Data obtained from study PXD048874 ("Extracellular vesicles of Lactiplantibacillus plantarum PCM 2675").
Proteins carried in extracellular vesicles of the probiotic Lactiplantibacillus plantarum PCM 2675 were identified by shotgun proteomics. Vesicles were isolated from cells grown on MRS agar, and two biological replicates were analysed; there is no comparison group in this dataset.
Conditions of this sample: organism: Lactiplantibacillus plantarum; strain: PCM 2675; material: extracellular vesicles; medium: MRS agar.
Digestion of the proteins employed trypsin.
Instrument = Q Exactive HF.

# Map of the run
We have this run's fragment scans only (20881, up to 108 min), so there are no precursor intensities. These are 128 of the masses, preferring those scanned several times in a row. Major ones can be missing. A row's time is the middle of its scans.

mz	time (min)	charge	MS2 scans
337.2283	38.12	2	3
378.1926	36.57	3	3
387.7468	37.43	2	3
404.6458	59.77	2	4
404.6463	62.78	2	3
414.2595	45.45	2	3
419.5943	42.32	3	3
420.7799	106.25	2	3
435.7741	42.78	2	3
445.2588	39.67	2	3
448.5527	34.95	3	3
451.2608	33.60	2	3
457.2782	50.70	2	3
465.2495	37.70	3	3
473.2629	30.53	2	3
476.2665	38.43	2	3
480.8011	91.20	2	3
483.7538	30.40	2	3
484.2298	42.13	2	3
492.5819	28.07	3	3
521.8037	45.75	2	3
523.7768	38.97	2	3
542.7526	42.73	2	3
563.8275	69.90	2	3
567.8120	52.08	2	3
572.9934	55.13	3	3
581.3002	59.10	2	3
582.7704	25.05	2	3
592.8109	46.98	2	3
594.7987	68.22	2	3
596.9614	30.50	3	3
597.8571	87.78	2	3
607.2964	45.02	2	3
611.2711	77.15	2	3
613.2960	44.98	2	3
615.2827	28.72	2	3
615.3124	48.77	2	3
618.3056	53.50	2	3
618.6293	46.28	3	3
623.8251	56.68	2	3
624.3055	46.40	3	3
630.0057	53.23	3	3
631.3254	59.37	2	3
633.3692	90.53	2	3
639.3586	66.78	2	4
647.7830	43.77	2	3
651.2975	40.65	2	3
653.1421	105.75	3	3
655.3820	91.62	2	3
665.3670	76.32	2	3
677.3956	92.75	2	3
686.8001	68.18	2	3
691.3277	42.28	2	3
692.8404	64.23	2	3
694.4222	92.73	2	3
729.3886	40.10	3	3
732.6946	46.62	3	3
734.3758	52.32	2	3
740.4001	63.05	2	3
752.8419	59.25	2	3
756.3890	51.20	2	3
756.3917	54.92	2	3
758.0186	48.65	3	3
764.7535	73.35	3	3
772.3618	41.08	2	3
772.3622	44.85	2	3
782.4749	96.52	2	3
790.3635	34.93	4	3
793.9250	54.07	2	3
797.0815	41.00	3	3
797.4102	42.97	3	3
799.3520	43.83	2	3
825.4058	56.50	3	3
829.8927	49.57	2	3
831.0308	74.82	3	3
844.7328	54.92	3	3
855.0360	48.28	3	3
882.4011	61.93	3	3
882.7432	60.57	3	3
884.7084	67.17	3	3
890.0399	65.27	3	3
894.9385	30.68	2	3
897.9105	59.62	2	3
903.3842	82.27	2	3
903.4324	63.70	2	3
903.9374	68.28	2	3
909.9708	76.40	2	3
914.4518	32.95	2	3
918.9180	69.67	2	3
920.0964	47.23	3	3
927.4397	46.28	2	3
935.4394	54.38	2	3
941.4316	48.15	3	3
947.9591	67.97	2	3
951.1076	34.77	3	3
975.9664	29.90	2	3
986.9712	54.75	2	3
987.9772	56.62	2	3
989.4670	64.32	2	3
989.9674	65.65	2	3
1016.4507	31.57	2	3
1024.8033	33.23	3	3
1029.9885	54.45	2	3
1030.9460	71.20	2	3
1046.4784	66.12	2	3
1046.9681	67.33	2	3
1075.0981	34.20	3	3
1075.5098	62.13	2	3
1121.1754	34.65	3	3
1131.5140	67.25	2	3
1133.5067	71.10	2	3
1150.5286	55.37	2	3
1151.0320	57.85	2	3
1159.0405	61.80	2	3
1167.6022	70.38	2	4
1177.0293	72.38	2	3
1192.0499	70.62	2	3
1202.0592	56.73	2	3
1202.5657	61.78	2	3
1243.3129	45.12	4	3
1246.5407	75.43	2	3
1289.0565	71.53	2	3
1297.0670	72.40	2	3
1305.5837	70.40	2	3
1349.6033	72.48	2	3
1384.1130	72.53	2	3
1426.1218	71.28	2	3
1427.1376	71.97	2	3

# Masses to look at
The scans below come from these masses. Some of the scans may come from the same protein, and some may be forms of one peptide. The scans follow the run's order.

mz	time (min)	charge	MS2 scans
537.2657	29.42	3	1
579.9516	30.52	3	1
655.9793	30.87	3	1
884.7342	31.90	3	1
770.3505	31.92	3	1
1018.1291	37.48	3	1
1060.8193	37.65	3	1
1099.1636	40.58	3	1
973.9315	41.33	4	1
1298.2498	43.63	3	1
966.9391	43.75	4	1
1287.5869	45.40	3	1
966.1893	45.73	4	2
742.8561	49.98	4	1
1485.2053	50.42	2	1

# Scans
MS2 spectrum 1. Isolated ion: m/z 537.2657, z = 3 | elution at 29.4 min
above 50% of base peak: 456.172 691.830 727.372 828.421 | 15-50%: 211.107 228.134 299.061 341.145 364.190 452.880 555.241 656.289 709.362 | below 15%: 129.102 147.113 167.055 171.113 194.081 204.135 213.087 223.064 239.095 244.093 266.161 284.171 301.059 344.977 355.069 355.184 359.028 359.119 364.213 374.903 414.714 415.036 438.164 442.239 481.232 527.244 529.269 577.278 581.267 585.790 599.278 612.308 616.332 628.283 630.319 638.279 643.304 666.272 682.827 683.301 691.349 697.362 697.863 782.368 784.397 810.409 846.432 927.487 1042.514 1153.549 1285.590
Putative peptide: VQPDQDVTPTSGTHK [99%]
Protein: SH3 domain-containing protein (JH395_04225, A0AAX1KBQ8, Lactiplantibacillus plantarum)
Assigned peaks:
mz,ion
727.372,y7
691.830,y13^2+
456.172,internal PDQD
828.421,y8
228.134,b2
364.190,y7^2+
211.107,b2-NH3
555.241,internal PDQDV
341.145,internal QPD
656.289,internal PDQDVT
709.362,y7-H2O
529.269,y5
630.319,y6
1042.514,y10
683.301,b6
213.087,internal PD
927.487,y9
682.827,y13-H2O^2+
581.267,internal PTSGTH
414.714,y8^2+
577.278,y11-NH3^2+
284.171,y2
359.119,internal DQD
810.409,y8-H2O
129.102,y1-H2O
442.239,y4
585.790,y11^2+
782.368,b7
643.304,y12^2+
147.113,y1
1153.549,y11-NH3
1285.590,y12
244.093,internal DQ
355.184,y7-H2O^2+
666.272,b6-NH3
266.161,y2-H2O
612.308,y6-H2O

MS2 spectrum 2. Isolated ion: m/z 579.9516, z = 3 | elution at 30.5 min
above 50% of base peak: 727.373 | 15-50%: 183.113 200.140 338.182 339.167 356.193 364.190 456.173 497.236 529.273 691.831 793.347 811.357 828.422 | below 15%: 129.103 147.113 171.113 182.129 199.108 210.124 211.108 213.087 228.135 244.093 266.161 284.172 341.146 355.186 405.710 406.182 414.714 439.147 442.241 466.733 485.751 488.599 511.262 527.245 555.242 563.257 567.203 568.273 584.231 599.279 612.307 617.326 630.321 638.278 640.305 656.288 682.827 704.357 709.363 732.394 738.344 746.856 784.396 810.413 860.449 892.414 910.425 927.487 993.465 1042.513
Against scan 1, the neutral mass is about 128.06 Da heavier. Recurring here: scan 1's y6, y7, y7^2+, y8, y8^2+, y9, y10 and y13^2+. Moved by the same mass: that scan's b2 to 356.193 (b3 here), b6 to 811.357 (b7 here), b7 to 910.425 (b8 here).
Putative peptide: QVQPDQDVTPTSGTHK [99%]
Protein: SH3 domain-containing protein (JH395_04225, A0AAX1KBQ8, Lactiplantibacillus plantarum)
Assigned peaks:
mz,ion
727.373,y7
364.190,y7^2+
828.422,y8
456.173,internal PDQD
691.831,y13^2+
793.347,b7-H2O
811.357,b7
356.193,b3
339.167,b3-NH3
338.182,b3-H2O
200.140,a2
529.273,y5
341.146,internal QPD
630.321,y6
228.135,b2
709.363,y7-H2O
414.714,y8^2+
555.242,internal PDQDV
656.288,internal PDQDVT
211.108,b2-NH3
746.856,y14-H2O^2+
892.414,b8-H2O
927.487,y9
284.172,y2
244.093,internal DQ
682.827,y13-H2O^2+
129.103,y1-H2O
210.124,b2-H2O
810.413,y8-H2O
1042.513,y10
355.186,y7-H2O^2+
568.273,b5
993.465,b9-H2O
910.425,b8
171.113,internal TP-CO
612.307,y6-H2O
147.113,y1
213.087,internal PD
405.710,y8-H2O^2+
442.241,y4
199.108,internal TP
511.262,y5-H2O
266.161,y2-H2O

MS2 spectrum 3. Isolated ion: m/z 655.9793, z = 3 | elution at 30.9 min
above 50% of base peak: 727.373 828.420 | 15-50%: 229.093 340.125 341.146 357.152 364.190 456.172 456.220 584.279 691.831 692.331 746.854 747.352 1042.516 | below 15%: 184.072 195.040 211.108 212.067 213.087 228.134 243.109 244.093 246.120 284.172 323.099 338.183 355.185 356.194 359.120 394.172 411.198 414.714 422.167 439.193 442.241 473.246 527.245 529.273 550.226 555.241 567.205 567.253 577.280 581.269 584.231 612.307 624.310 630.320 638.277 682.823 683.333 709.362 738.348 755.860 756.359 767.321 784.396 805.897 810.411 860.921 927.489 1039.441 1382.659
Against scan 2, the neutral mass is about 228.08 Da heavier. The peaks in common include scan 2's y6, y7, y7^2+, y8, y8^2+, y9, y10 and y13^2+. Moved by the same mass: scan 2's b2 to 456.220 (b4 here), b3 to 584.279 (b5 here), b7 to 1039.441 (b9 here).
Putative peptide: NNQVQPDQDVTPTSGTHK [99%]
Protein: SH3 domain-containing protein (JH395_04225, A0AAX1KBQ8, Lactiplantibacillus plantarum)
Assigned peaks:
mz,ion
727.373,y7
828.420,y8
692.331,y13^2+ isotope
357.152,b3
691.831,y13^2+
456.172,internal PDQD
456.220,b4
747.352,y14-NH3^2+
364.190,y7^2+
584.279,b5
340.125,b3-NH3
746.854,y14-H2O^2+
229.093,b2
341.146,internal QPD
1042.516,y10
212.067,b2-NH3
927.489,y9
1382.659,y13
567.253,b5-NH3
630.320,y6
529.273,y5
414.714,y8^2+
439.193,b4-NH3
555.241,internal PDQDV
709.362,y7-H2O
1039.441,b9
213.087,internal PD
810.411,y8-H2O
228.134,internal QV
284.172,y2
581.269,internal PTSGTH
682.823,y13-H2O^2+
243.109,internal NQ
577.280,y11-NH3^2+
355.185,y7-H2O^2+
356.194,internal QVQ
756.359,y14^2+ isotope
244.093,internal DQ
442.241,y4
755.860,y14^2+
359.120,internal DQD
612.307,y6-H2O

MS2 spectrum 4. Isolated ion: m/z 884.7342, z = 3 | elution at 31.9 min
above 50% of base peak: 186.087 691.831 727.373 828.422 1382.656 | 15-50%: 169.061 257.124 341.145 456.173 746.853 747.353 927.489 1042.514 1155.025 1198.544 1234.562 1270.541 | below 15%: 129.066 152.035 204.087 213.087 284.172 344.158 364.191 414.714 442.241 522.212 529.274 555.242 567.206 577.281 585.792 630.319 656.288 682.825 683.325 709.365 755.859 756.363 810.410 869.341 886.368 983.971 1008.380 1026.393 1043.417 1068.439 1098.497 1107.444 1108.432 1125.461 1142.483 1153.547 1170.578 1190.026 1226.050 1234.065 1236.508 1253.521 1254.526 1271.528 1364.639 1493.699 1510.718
Compared with scan 3, this peptide measures about 686.26 Da heavier. Recurring here: that scan's y7^2+, y8, y8^2+, y9, y10, y13, y13^2+ and y14^2+. Moved by the same mass: that scan's b3 to 1043.417 (b11 here), b4 to 1142.483 (b12 here), b5 to 1270.541 (b13 here).
Putative peptide: GQASGGNDNNQVQPDQDVTPTSGTHK [99%]
Protein: SH3 domain-containing protein (JH395_04225, A0AAX1KBQ8, Lactiplantibacillus plantarum)
Assigned peaks:
mz,ion
691.831,y13^2+
1382.656,y13
186.087,b2
727.373,y7
828.422,y8
257.124,b3
1234.562,y24^2+ isotope
456.173,internal PDQD
747.353,y14-NH3^2+
169.061,b2-NH3
1198.544,y23^2+
746.853,y14-H2O^2+
1270.541,b13
927.489,y9
1155.025,y22^2+
341.145,internal QPD
1042.514,y10
1234.065,y24^2+
364.191,y7^2+
555.242,internal PDQDV
1493.699,y14-NH3
1170.578,y11
529.274,y5
1190.026,y23-NH3^2+
683.325,y13-H2O^2+ isotope
1142.483,b12
1153.547,y11-NH3
1510.718,y14
1026.393,b11-NH3
414.714,y8^2+
577.281,y11-NH3^2+
1125.461,b12-NH3
656.288,internal PDQDVT
709.365,y7-H2O
1364.639,y13-H2O
284.172,y2
442.241,y4
630.319,y6
213.087,internal PD
682.825,y13-H2O^2+
344.158,b4
810.410,y8-H2O
585.792,y11^2+
756.363,y14^2+ isotope
1043.417,b11
755.859,y14^2+

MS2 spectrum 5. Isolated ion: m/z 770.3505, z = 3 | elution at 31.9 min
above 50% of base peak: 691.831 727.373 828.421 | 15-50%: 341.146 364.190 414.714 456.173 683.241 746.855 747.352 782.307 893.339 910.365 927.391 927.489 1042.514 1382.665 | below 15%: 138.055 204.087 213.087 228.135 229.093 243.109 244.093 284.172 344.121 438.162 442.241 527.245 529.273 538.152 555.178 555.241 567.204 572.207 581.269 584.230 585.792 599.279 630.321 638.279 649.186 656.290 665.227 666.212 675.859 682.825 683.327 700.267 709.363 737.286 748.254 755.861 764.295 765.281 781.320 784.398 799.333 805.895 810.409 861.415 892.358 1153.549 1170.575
Compared with scan 3, the neutral mass is about 343.11 Da heavier. The peaks in common include scan 3's y7^2+, y8, y8^2+, y9, y10, y13, y13^2+ and y14^2+. Moved by the same mass: scan 3's b2 to 572.207 (b6 here), b3 to 700.267 (b7 here), b4 to 799.333 (b8 here), b5 to 927.391 (b9 here).
Putative peptide: GGNDNNQVQPDQDVTPTSGTHK [99%]
Protein: SH3 domain-containing protein (JH395_04225, A0AAX1KBQ8, Lactiplantibacillus plantarum)
Assigned peaks:
mz,ion
727.373,y7
828.421,y8
691.831,y13^2+
456.173,internal PDQD
747.352,y14-NH3^2+
364.190,y7^2+
746.855,y14-H2O^2+
782.307,b8-NH3
910.365,b9-NH3
683.241,b7-NH3
1042.514,y10
1382.665,y13
927.391,b9
927.489,y9
341.146,internal QPD
414.714,y8^2+
555.241,internal PDQDV
656.290,internal PDQDVT
799.333,b8
213.087,internal PD
683.327,y13-H2O^2+ isotope
529.273,y5
709.363,y7-H2O
630.321,y6
344.121,b4
682.825,y13-H2O^2+
555.178,b6-NH3
1153.549,y11-NH3
700.267,b7
442.241,y4
228.135,internal QV
572.207,b6
284.172,y2
581.269,internal PTSGTH
585.792,y11^2+
810.409,y8-H2O
244.093,internal DQ
229.093,b3
755.861,y14^2+
781.320,b8-H2O
243.109,internal NQ
1170.575,y11

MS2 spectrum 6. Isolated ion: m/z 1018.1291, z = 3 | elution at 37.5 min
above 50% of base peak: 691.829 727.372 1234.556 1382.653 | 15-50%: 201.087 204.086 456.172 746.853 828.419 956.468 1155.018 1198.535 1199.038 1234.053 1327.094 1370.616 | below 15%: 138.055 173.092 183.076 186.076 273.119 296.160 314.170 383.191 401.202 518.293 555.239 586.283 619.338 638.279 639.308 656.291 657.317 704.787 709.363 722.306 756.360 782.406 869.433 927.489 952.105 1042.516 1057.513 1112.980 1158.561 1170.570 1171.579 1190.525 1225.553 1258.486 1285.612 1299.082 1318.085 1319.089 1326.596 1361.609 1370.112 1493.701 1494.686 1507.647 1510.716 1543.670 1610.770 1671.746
Relative to scan 4, the neutral mass is about 400.18 Da heavier. The peaks in common include that scan's y10, y11, y13, y13^2+, y14, y22^2+, y23^2+ and y24^2+. Moved by the same mass: that scan's b2 to 586.283 (b6 here), b3 to 657.317 (b7 here).
Putative peptide: EALSGQASGGNDNNQVQPDQDVTPTSGTHK [99%]
Protein: SH3 domain-containing protein (JH395_04225, A0AAX1KBQ8, Lactiplantibacillus plantarum)
Assigned peaks:
mz,ion
691.829,y13^2+
1382.653,y13
727.372,y7
1234.556,y24^2+ isotope
1199.038,y23^2+ isotope
828.419,y8
201.087,b2
1327.094,y26^2+ isotope
1234.053,y24^2+
746.853,y14-H2O^2+
456.172,internal PDQD
1198.535,y23^2+
1155.018,y22^2+
927.489,y9
1326.596,y26^2+
296.160,b3-H2O
383.191,b4-H2O
1361.609,y27-NH3^2+
639.308,b7-H2O
1171.579,y11 isotope
1042.516,y10
586.283,b6
314.170,b3
656.291,internal PDQDVT
173.092,a2
657.317,b7
1170.570,y11
555.239,internal PDQDV
1370.112,y27^2+
1510.716,y14
709.363,y7-H2O
183.076,b2-H2O
1318.085,y26-NH3^2+
273.119,internal SGQ
401.202,b4
1225.553,y24-NH3^2+

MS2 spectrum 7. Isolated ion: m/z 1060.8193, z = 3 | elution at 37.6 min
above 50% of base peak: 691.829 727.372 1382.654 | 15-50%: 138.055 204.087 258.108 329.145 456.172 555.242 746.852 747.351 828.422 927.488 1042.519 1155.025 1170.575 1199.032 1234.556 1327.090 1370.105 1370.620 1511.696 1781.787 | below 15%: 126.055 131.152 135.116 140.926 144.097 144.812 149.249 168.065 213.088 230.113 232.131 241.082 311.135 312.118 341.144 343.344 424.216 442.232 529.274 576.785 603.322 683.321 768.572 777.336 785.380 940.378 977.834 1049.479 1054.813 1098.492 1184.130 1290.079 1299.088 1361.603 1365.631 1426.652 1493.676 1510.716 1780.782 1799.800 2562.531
Relative to scan 6, this peptide measures about 128.07 Da heavier. Shared peaks include that scan's y9, y10, y11, y13, y13^2+, y14, y22^2+ and y27^2+. Moved by the same mass: scan 6's b3 to 442.232 (b4 here), b7 to 785.380 (b8 here).
Putative peptide: QEALSGQASGGNDNNQVQPDQDVTPTSGTHK [90%]
Protein: SH3 domain-containing protein (JH395_04225, A0AAX1KBQ8, Lactiplantibacillus plantarum)
Assigned peaks:
mz,ion
1382.654,y13
691.829,y13^2+
727.372,y7
828.422,y8
329.145,b3
747.351,y14-NH3^2+
927.488,y9
1370.105,y27^2+
258.108,b2
1781.787,b18-NH3
1042.519,y10
746.852,y14-H2O^2+
456.172,internal PDQD
1170.575,y11
555.242,internal PDQDV
1155.025,y22^2+
1054.813,parent-H2O^3+
1361.603,y27-NH3^2+
529.274,y5
312.118,b3-NH3
311.135,b3-H2O
1510.716,y14
785.380,b8
442.232,b4
1780.782,b18-H2O
1493.676,y14-NH3
341.144,internal QPD
1426.652,y28^2+
241.082,b2-NH3
1365.631,y13-NH3
230.113,a2
683.321,y13-NH3^2+
576.785,y11-H2O^2+
424.216,b4-H2O
213.088,internal PD

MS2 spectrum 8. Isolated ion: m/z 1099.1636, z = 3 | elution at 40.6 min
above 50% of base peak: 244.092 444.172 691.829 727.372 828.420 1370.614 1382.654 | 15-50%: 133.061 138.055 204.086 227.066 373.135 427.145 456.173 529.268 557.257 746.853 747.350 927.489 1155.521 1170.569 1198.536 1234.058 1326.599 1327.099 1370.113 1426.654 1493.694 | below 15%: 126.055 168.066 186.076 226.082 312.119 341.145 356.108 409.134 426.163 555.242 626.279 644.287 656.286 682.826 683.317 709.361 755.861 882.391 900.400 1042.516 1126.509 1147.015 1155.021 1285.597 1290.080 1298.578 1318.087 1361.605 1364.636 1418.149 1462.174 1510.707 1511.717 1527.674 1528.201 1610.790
Relative to scan 7, this peptide measures about 115.03 Da heavier. The peaks in common include that scan's y10, y11, y13, y13^2+, y14, y22^2+, y27^2+ and y28^2+. Shifted by that mass: that scan's b2 to 373.135 (b3 here), b3 to 444.172 (b4 here), b4 to 557.257 (b5 here), b8 to 900.400 (b9 here).
Putative peptide: DQEALSGQASGGNDNNQVQPDQDVTPTSGTHK [99%]
Protein: SH3 domain-containing protein (JH395_04225, A0AAX1KBQ8, Lactiplantibacillus plantarum)
Assigned peaks:
mz,ion
691.829,y13^2+
1382.654,y13
727.372,y7
1370.614,y27^2+ isotope
444.172,b4
244.092,b2
828.420,y8
747.350,y14-NH3^2+
373.135,b3
1327.099,y26^2+ isotope
1370.113,y27^2+
557.257,b5
927.489,y9
1155.521,y22^2+ isotope
1198.536,y23^2+
1326.599,y26^2+
1493.694,y14-NH3
227.066,b2-NH3
427.145,b4-NH3
1234.058,y24^2+
1426.654,y28^2+
1170.569,y11
529.268,y5
456.173,internal PDQD
746.853,y14-H2O^2+
900.400,b9
644.287,b6
755.861,y14^2+
356.108,b3-NH3
1155.021,y22^2+
1318.087,y26-NH3^2+
1361.605,y27-NH3^2+
1042.516,y10
1511.717,y14 isotope
682.826,y13-H2O^2+
1126.509,y21^2+
1510.707,y14
1462.174,y29^2+
626.279,b6-H2O
1364.636,y13-H2O
683.317,y13-NH3^2+
709.361,y7-H2O
1418.149,y28-NH3^2+
1285.597,y12
226.082,b2-H2O
555.242,internal PDQDV
341.145,internal QPD
426.163,b4-H2O
882.391,b9-H2O
656.286,internal PDQDVT

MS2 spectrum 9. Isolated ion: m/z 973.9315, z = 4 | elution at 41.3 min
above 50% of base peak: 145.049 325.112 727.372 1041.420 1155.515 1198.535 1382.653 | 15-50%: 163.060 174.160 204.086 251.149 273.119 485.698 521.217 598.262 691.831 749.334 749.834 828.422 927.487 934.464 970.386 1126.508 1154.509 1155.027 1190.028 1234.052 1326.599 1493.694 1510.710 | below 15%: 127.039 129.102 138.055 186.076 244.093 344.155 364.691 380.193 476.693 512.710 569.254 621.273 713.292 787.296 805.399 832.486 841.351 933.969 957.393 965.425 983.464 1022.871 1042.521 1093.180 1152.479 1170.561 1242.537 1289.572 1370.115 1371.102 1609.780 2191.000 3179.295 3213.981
Compared with scan 8, this peptide measures about 597.23 Da heavier. Recurring here: scan 8's y13^2+, y14, y21^2+, y22^2+, y23^2+, y24^2+, y26^2+ and y27^2+. Moved by the same mass: scan 8's b4 to 1041.420 (b8 here), b5 to 1154.509 (b9 here).
Putative peptide: LHEW[Dioxidation]DQEALSGQASGGNDNNQVQPDQDVTPTSGTHK [90%]
Protein: SH3 domain-containing protein (JH395_04225, A0AAX1KBQ8, Lactiplantibacillus plantarum)
Assigned peaks:
mz,ion
1382.653,y13
727.372,y7
1041.420,b8
1198.535,y23^2+
691.831,y13^2+
1154.509,b9
828.422,y8
749.834,b13^2+ isotope
970.386,b7
1126.508,y21^2+
521.217,b8^2+
598.262,b4
273.119,internal SGQ
485.698,b7^2+
1234.052,y24^2+
1155.027,y22^2+
251.149,b2
1510.710,y14
749.334,b13^2+
927.487,y9
1190.028,y23-NH3^2+
1326.599,y26^2+
1493.694,y14-NH3
713.292,b5
1609.780,y15
1170.561,y11
621.273,b10^2+
476.693,b7-H2O^2+
1370.115,y27^2+
841.351,b6
1042.521,y10
244.093,internal DQ
129.102,y1-H2O
983.464,y18^2+
1289.572,y25-NH3^2+
380.193,b3
805.399,y15^2+
512.710,b8-NH3^2+
344.155,internal SGQA

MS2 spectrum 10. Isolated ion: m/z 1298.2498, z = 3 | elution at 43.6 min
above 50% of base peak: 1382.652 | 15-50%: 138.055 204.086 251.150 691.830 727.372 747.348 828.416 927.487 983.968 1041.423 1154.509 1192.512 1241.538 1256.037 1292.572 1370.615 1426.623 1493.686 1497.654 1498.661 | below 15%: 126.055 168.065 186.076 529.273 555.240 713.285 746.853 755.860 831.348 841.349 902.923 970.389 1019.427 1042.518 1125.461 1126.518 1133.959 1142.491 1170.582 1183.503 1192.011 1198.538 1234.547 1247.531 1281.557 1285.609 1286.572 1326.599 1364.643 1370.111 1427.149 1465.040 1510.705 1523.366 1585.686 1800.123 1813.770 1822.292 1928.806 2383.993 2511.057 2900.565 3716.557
Same neutral mass as scan 9, at another charge, but 2 min later. Recurring here: that scan's y11, y13, y13^2+, y14, y21^2+, y23^2+, y26^2+ and y27^2+.
Putative peptide: LHEW[Dioxidation]DQEALSGQASGGNDNNQVQPDQDVTPTSGTHK [85%]; alternatively none of these [15%]
Protein: SH3 domain-containing protein (JH395_04225, A0AAX1KBQ8, Lactiplantibacillus plantarum)
Assigned peaks:
mz,ion
1382.652,y13
727.372,y7
828.416,y8
1154.509,b9
1426.623,b12
1370.615,y27^2+ isotope
1292.572,parent-NH3^3+
747.348,y14-NH3^2+
691.830,y13^2+
1493.686,y14-NH3
1041.423,b8
1498.661,b13 isotope
927.487,y9
1497.654,b13
251.150,b2
1241.538,b10
1192.512,b22^2+ isotope
1256.037,b23^2+
713.285,b5
2511.057,b23
1198.538,y23^2+
841.349,b6
1042.518,y10
970.389,b7
746.853,y14-H2O^2+
1364.643,y13-H2O
1183.503,b22-NH3^2+
1192.011,b22^2+
1170.582,y11
1326.599,y26^2+
555.240,internal PDQDV
1285.609,y12
1142.491,b21^2+
529.273,y5
1370.111,y27^2+
1126.518,y21^2+
1133.959,b21-NH3^2+
755.860,y14^2+
1510.705,y14
1247.531,b23-NH3^2+

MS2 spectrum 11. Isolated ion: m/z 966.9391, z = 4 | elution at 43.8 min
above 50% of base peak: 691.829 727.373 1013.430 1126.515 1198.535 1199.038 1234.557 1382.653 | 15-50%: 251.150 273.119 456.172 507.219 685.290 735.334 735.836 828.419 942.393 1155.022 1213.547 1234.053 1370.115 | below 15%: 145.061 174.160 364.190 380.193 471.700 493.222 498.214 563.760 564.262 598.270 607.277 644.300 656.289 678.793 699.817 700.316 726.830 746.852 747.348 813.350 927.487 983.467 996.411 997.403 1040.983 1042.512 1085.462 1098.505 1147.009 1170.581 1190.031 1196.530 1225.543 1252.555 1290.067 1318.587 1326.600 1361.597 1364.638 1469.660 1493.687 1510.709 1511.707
Compared with scan 9, this peptide measures about 27.97 Da lighter. The peaks in common include that scan's y13^2+, y14, y18^2+, y22^2+, y23^2+, y24^2+, y26^2+ and y27^2+. Moved by the same mass, divided by the ion's charge: scan 9's b8 to 1013.430, b9 to 1126.515, b10^2+ to 607.277, b13^2+ to 735.334.
Putative peptide: LHEW[Trp->Kynurenin]DQEALSGQASGGNDNNQVQPDQDVTPTSGTHK [85%]; alternatively none of these [15%]
Protein: SH3 domain-containing protein (JH395_04225, A0AAX1KBQ8, Lactiplantibacillus plantarum)
Assigned peaks:
mz,ion
1199.038,y23^2+ isotope
1382.653,y13
1013.430,b8
1234.557,y24^2+ isotope
1126.515,b9
727.373,y7
691.829,y13^2+
1198.535,y23^2+
1155.022,y22^2+
828.419,y8
942.393,b7
1234.053,y24^2+
735.836,b13^2+ isotope
251.150,b2
507.219,b8^2+
735.334,b13^2+
1213.547,b10
273.119,internal SGQ
1370.115,y27^2+
685.290,b5
456.172,internal PDQD
1326.600,y26^2+
1170.581,y11
364.190,y7^2+
1493.687,y14-NH3
1190.031,y23-NH3^2+
927.487,y9
145.061,internal SG
1511.707,y14 isotope
498.214,b8-H2O^2+
1225.543,y24-NH3^2+
607.277,b10^2+
1042.512,y10
471.700,b7^2+
1510.709,y14
747.348,y14-NH3^2+
746.852,y14-H2O^2+
813.350,b6
598.270,b10-H2O^2+
1469.660,b13
1361.597,y27-NH3^2+
656.289,internal PDQDVT
1364.638,y13-H2O
1196.530,b10-NH3
1252.555,b11-H2O
380.193,b3
996.411,b8-NH3
699.817,b12^2+
1040.983,y19^2+
983.467,y18^2+
563.760,b9^2+

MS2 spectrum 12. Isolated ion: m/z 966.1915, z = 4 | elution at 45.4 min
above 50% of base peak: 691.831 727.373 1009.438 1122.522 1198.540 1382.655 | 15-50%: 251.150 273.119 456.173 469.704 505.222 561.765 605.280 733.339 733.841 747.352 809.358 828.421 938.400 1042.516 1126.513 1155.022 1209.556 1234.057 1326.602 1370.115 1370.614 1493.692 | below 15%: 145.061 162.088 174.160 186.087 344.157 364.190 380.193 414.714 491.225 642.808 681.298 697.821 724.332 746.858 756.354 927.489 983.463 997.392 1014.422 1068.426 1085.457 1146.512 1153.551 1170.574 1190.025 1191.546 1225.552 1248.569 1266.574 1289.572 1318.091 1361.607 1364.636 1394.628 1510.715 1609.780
Putative peptide: LHEWDQEALSGQASGGNDNNQVQPDQDVTPTSGTHK isolated at M+1 [99%]
Protein: SH3 domain-containing protein (JH395_04225, A0AAX1KBQ8, Lactiplantibacillus plantarum)
Assigned peaks:
mz,ion
1382.655,y13
1009.438,b8
1198.540,y23^2+
727.373,y7
1122.522,b9
691.831,y13^2+
938.400,b7
1234.057,y24^2+
1155.022,y22^2+
505.222,b8^2+
828.421,y8
1370.614,y27^2+ isotope
733.841,b13^2+ isotope
733.339,b13^2+
605.280,b10^2+
1209.556,b10
273.119,internal SGQ
469.704,b7^2+
809.358,b6
251.150,b2
1326.602,y26^2+
1493.692,y14-NH3
747.352,y14-NH3^2+
1370.115,y27^2+
1042.516,y10
561.765,b9^2+
1126.513,y21^2+
456.173,internal PDQD
1170.574,y11
927.489,y9
364.190,y7^2+
380.193,b3
681.298,b5
1361.607,y27-NH3^2+
1266.574,b11
1510.715,y14
697.821,b12^2+
1225.552,y24-NH3^2+
1394.628,b12
1318.091,y26-NH3^2+
1289.572,y25-NH3^2+
145.061,internal SG
186.087,internal GQ
1190.025,y23-NH3^2+
746.858,y14-H2O^2+
1146.512,y22-NH3^2+
414.714,y8^2+
1191.546,b10-H2O
344.157,internal SGQA
1609.780,y15
1364.636,y13-H2O
983.463,y18^2+
1248.569,b11-H2O
1153.551,y11-NH3
724.332,b13-H2O^2+

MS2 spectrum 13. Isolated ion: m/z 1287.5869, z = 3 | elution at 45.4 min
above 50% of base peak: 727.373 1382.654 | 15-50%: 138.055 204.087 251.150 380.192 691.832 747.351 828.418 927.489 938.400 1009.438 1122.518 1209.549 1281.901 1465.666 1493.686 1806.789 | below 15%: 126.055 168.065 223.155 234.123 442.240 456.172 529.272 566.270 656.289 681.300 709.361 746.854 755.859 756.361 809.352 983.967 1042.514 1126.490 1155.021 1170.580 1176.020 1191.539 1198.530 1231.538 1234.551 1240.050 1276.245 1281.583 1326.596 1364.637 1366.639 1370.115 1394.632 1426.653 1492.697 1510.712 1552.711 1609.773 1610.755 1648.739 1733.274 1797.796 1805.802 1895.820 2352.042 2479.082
Against scan 11, this peptide measures about 3.99 Da lighter. The peaks in common include that scan's y11, y13, y13^2+, y14, y22^2+, y23^2+, y26^2+ and y27^2+. Moved by the same mass: that scan's b5 to 681.300, b6 to 809.352, b7 to 938.400, b8 to 1009.438, b9 to 1122.518.
Putative peptide: LHEWDQEALSGQASGGNDNNQVQPDQDVTPTSGTHK [99%]
Protein: SH3 domain-containing protein (JH395_04225, A0AAX1KBQ8, Lactiplantibacillus plantarum)
Assigned peaks:
mz,ion
1382.654,y13
727.373,y7
1122.518,b9
828.418,y8
251.150,b2
380.192,b3
691.832,y13^2+
1009.438,b8
938.400,b7
747.351,y14-NH3^2+
1493.686,y14-NH3
1209.549,b10
1465.666,b13
1281.901,parent-NH3^3+
927.489,y9
1394.632,b12
681.300,b5
746.854,y14-H2O^2+
1370.115,y27^2+
809.352,b6
1170.580,y11
1042.514,y10
1155.021,y22^2+
1126.490,b21^2+
709.361,y7-H2O
1609.773,y15
1231.538,b23-NH3^2+
1648.739,b16-H2O
1510.712,y14
1198.530,y23^2+
1281.583,parent-H2O^3+
1176.020,b22^2+
456.172,internal PDQD
756.361,y14^2+ isotope
566.270,b4
442.240,y4
1366.639,a12
1552.711,b14
1364.637,y13-H2O
1805.802,y34^2+
656.289,internal PDQDVT
755.859,y14^2+
1326.596,y26^2+
1426.653,y28^2+
1240.050,b23^2+
1191.539,b10-H2O
2479.082,b23
1895.820,b18
1492.697,y14-H2O
529.272,y5
223.155,a2

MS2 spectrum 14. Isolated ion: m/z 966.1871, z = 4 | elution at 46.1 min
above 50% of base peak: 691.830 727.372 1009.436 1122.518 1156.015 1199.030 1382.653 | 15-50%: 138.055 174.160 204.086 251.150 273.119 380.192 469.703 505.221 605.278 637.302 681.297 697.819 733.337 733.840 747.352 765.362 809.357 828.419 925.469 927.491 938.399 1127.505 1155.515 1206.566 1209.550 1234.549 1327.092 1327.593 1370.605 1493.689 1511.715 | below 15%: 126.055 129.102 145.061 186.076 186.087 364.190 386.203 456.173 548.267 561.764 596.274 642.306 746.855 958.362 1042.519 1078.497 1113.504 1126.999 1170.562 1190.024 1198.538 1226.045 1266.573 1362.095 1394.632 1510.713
Putative peptide: LHEWDQEALSGQASGGNDNN[Deamidated]QVQPDQDVTPTSGTHK [30%]; alternatively LHEWDQEALSGQASGGN[Deamidated]DNNQVQPDQDVTPTSGTHK [30%]; alternatively LHEWDQEALSGQASGGNDN[Deamidated]NQVQPDQDVTPTSGTHK [30%]
The site of the modification is ambiguous.
Protein: SH3 domain-containing protein (JH395_04225, A0AAX1KBQ8, Lactiplantibacillus plantarum)
Assigned peaks, assuming the first:
mz,ion
1382.653,y13
1009.436,b8
1199.030,y23^2+
727.372,y7
691.830,y13^2+
1122.518,b9
1156.015,y22^2+ isotope
1234.549,y24^2+
938.399,b7
1155.515,y22^2+
828.419,y8
505.221,b8^2+
1327.593,y26^2+ isotope
1127.505,y21^2+ isotope
733.840,b13^2+ isotope
733.337,b13^2+
1493.689,y14-NH3
469.703,b7^2+
273.119,internal SGQ
1209.550,b10
605.278,b10^2+
251.150,b2
1370.605,y27^2+
697.819,b12^2+
1511.715,y14 isotope
927.491,y9
809.357,b6
1327.092,y26^2+
747.352,y14-NH3^2+
380.192,b3
681.297,b5
364.190,y7^2+
561.764,b9^2+
1042.519,y10
186.087,internal GQ
1362.095,y27-NH3^2+
1394.632,b12
456.173,internal PDQD
596.274,b10-H2O^2+
129.102,y1-H2O
145.061,internal SG
1126.999,y21^2+
1226.045,y24-NH3^2+
1510.713,y14
1190.024,y23-H2O^2+
1266.573,b11
386.203,internal LSGQ
746.855,y14-H2O^2+

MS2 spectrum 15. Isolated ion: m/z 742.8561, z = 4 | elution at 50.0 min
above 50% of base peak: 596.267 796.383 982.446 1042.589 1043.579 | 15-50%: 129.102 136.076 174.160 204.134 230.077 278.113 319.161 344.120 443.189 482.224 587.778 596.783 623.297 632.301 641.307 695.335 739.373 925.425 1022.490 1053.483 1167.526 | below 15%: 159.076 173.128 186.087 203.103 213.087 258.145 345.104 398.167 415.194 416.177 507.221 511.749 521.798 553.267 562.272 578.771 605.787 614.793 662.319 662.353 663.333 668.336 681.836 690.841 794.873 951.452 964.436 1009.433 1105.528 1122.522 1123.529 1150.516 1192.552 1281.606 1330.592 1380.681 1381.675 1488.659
Putative peptide: TTTIHNAPDATSAVVGTYNAGETVNYN[Deamidated]GK isolated at M+1 [90%]
Protein: SH3 domain-containing protein (JH395_04225, A0AAX1KBQ8, Lactiplantibacillus plantarum)
Assigned peaks:
mz,ion
982.446,y9
796.383,y7
596.267,y5
632.301,b13-H2O^2+
136.076,Y immonium
695.335,y6
739.373,b7
596.783,b12-H2O^2+
129.102,y1-H2O
1053.483,y10
1167.526,y11
482.224,y4
925.425,y8
319.161,y3
204.134,y2
641.307,b13^2+
1022.490,b10
278.113,internal YN
690.841,b14^2+
511.749,b10^2+
1123.529,b11
562.272,b11^2+
1281.606,b13
258.145,internal SAV
553.267,b11-H2O^2+
681.836,b14-H2O^2+
1381.675,b14 isotope
605.787,b12^2+
951.452,b9
213.087,internal PD
203.103,b2
186.087,internal NA
1488.659,y14
964.436,y9-H2O
668.336,b6
159.076,internal SA
1380.681,b14
398.167,internal NAPD
1330.592,y12
1105.528,b11-H2O
1192.552,b12-H2O

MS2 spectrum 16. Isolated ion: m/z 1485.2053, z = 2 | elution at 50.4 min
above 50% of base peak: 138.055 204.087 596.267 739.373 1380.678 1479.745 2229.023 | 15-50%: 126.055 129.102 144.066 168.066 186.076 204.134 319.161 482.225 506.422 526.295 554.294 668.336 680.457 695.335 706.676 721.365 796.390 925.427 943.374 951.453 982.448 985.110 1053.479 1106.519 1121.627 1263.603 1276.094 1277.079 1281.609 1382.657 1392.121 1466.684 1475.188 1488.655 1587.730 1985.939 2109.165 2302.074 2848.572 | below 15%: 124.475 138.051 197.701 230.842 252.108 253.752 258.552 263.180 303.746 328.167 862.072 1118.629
Putative peptide: TTTIHNAPDATSAVVGTYNAGETVNYN[Deamidated]GK isolated at M+2 [90%]
Protein: SH3 domain-containing protein (JH395_04225, A0AAX1KBQ8, Lactiplantibacillus plantarum)
Assigned peaks:
mz,ion
739.373,b7
1479.745,b15
1380.678,b14
2229.023,y22
596.267,y5
1475.188,parent-H2O^2+
1488.655,y14
319.161,y3
668.336,b6
951.453,b9
1281.609,b13
1587.730,y15
204.134,y2
554.294,b5
1106.519,b11-NH3
1276.094,y25^2+
982.448,y9
482.225,y4
695.335,y6
129.102,y1-H2O
721.365,b7-H2O
1263.603,b13-H2O
526.295,a5
796.390,y7
925.427,y8
1053.479,y10
252.108,internal HN

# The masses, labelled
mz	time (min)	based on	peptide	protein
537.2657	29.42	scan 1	VQPDQDVTPTSGTHK	SH3 domain-containing protein (A0AAX1KBQ8)
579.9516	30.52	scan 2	QVQPDQDVTPTSGTHK	SH3 domain-containing protein (A0AAX1KBQ8)
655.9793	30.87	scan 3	NNQVQPDQDVTPTSGTHK	SH3 domain-containing protein (A0AAX1KBQ8)
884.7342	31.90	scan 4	GQASGGNDNNQVQPDQDVTPTSGTHK	SH3 domain-containing protein (A0AAX1KBQ8)
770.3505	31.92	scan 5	GGNDNNQVQPDQDVTPTSGTHK	SH3 domain-containing protein (A0AAX1KBQ8)
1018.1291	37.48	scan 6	EALSGQASGGNDNNQVQPDQDVTPTSGTHK	SH3 domain-containing protein (A0AAX1KBQ8)
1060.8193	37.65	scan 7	QEALSGQASGGNDNNQVQPDQDVTPTSGTHK	SH3 domain-containing protein (A0AAX1KBQ8)
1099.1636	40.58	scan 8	DQEALSGQASGGNDNNQVQPDQDVTPTSGTHK	SH3 domain-containing protein (A0AAX1KBQ8)
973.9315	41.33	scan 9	LHEW[Dioxidation]DQEALSGQASGGNDNNQVQPDQDVTPTSGTHK	SH3 domain-containing protein (A0AAX1KBQ8)
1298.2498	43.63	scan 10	LHEW[Dioxidation]DQEALSGQASGGNDNNQVQPDQDVTPTSGTHK	SH3 domain-containing protein (A0AAX1KBQ8)
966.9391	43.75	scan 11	LHEW[Trp->Kynurenin]DQEALSGQASGGNDNNQVQPDQDVTPTSGTHK	SH3 domain-containing protein (A0AAX1KBQ8)
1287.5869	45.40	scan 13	LHEWDQEALSGQASGGNDNNQVQPDQDVTPTSGTHK	SH3 domain-containing protein (A0AAX1KBQ8)
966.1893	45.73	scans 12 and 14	LHEWDQEALSGQASGGNDNNQVQPDQDVTPTSGTHK isolated at M+1	SH3 domain-containing protein (A0AAX1KBQ8)
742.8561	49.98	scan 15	TTTIHNAPDATSAVVGTYNAGETVNYN[Deamidated]GK isolated at M+1	SH3 domain-containing protein (A0AAX1KBQ8)
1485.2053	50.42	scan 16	TTTIHNAPDATSAVVGTYNAGETVNYN[Deamidated]GK isolated at M+2	SH3 domain-containing protein (A0AAX1KBQ8)

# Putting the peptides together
- Scans 1, 2, 3, 4, 5, 6, 7, 8, 9, 10, 11, 12, 13, 14, 15 and 16: 10 peptides of SH3 domain-containing protein (JH395_04225, A0AAX1KBQ8, Lactiplantibacillus plantarum). These scans cover residues 385-420 and 424-452 of its 785 residues.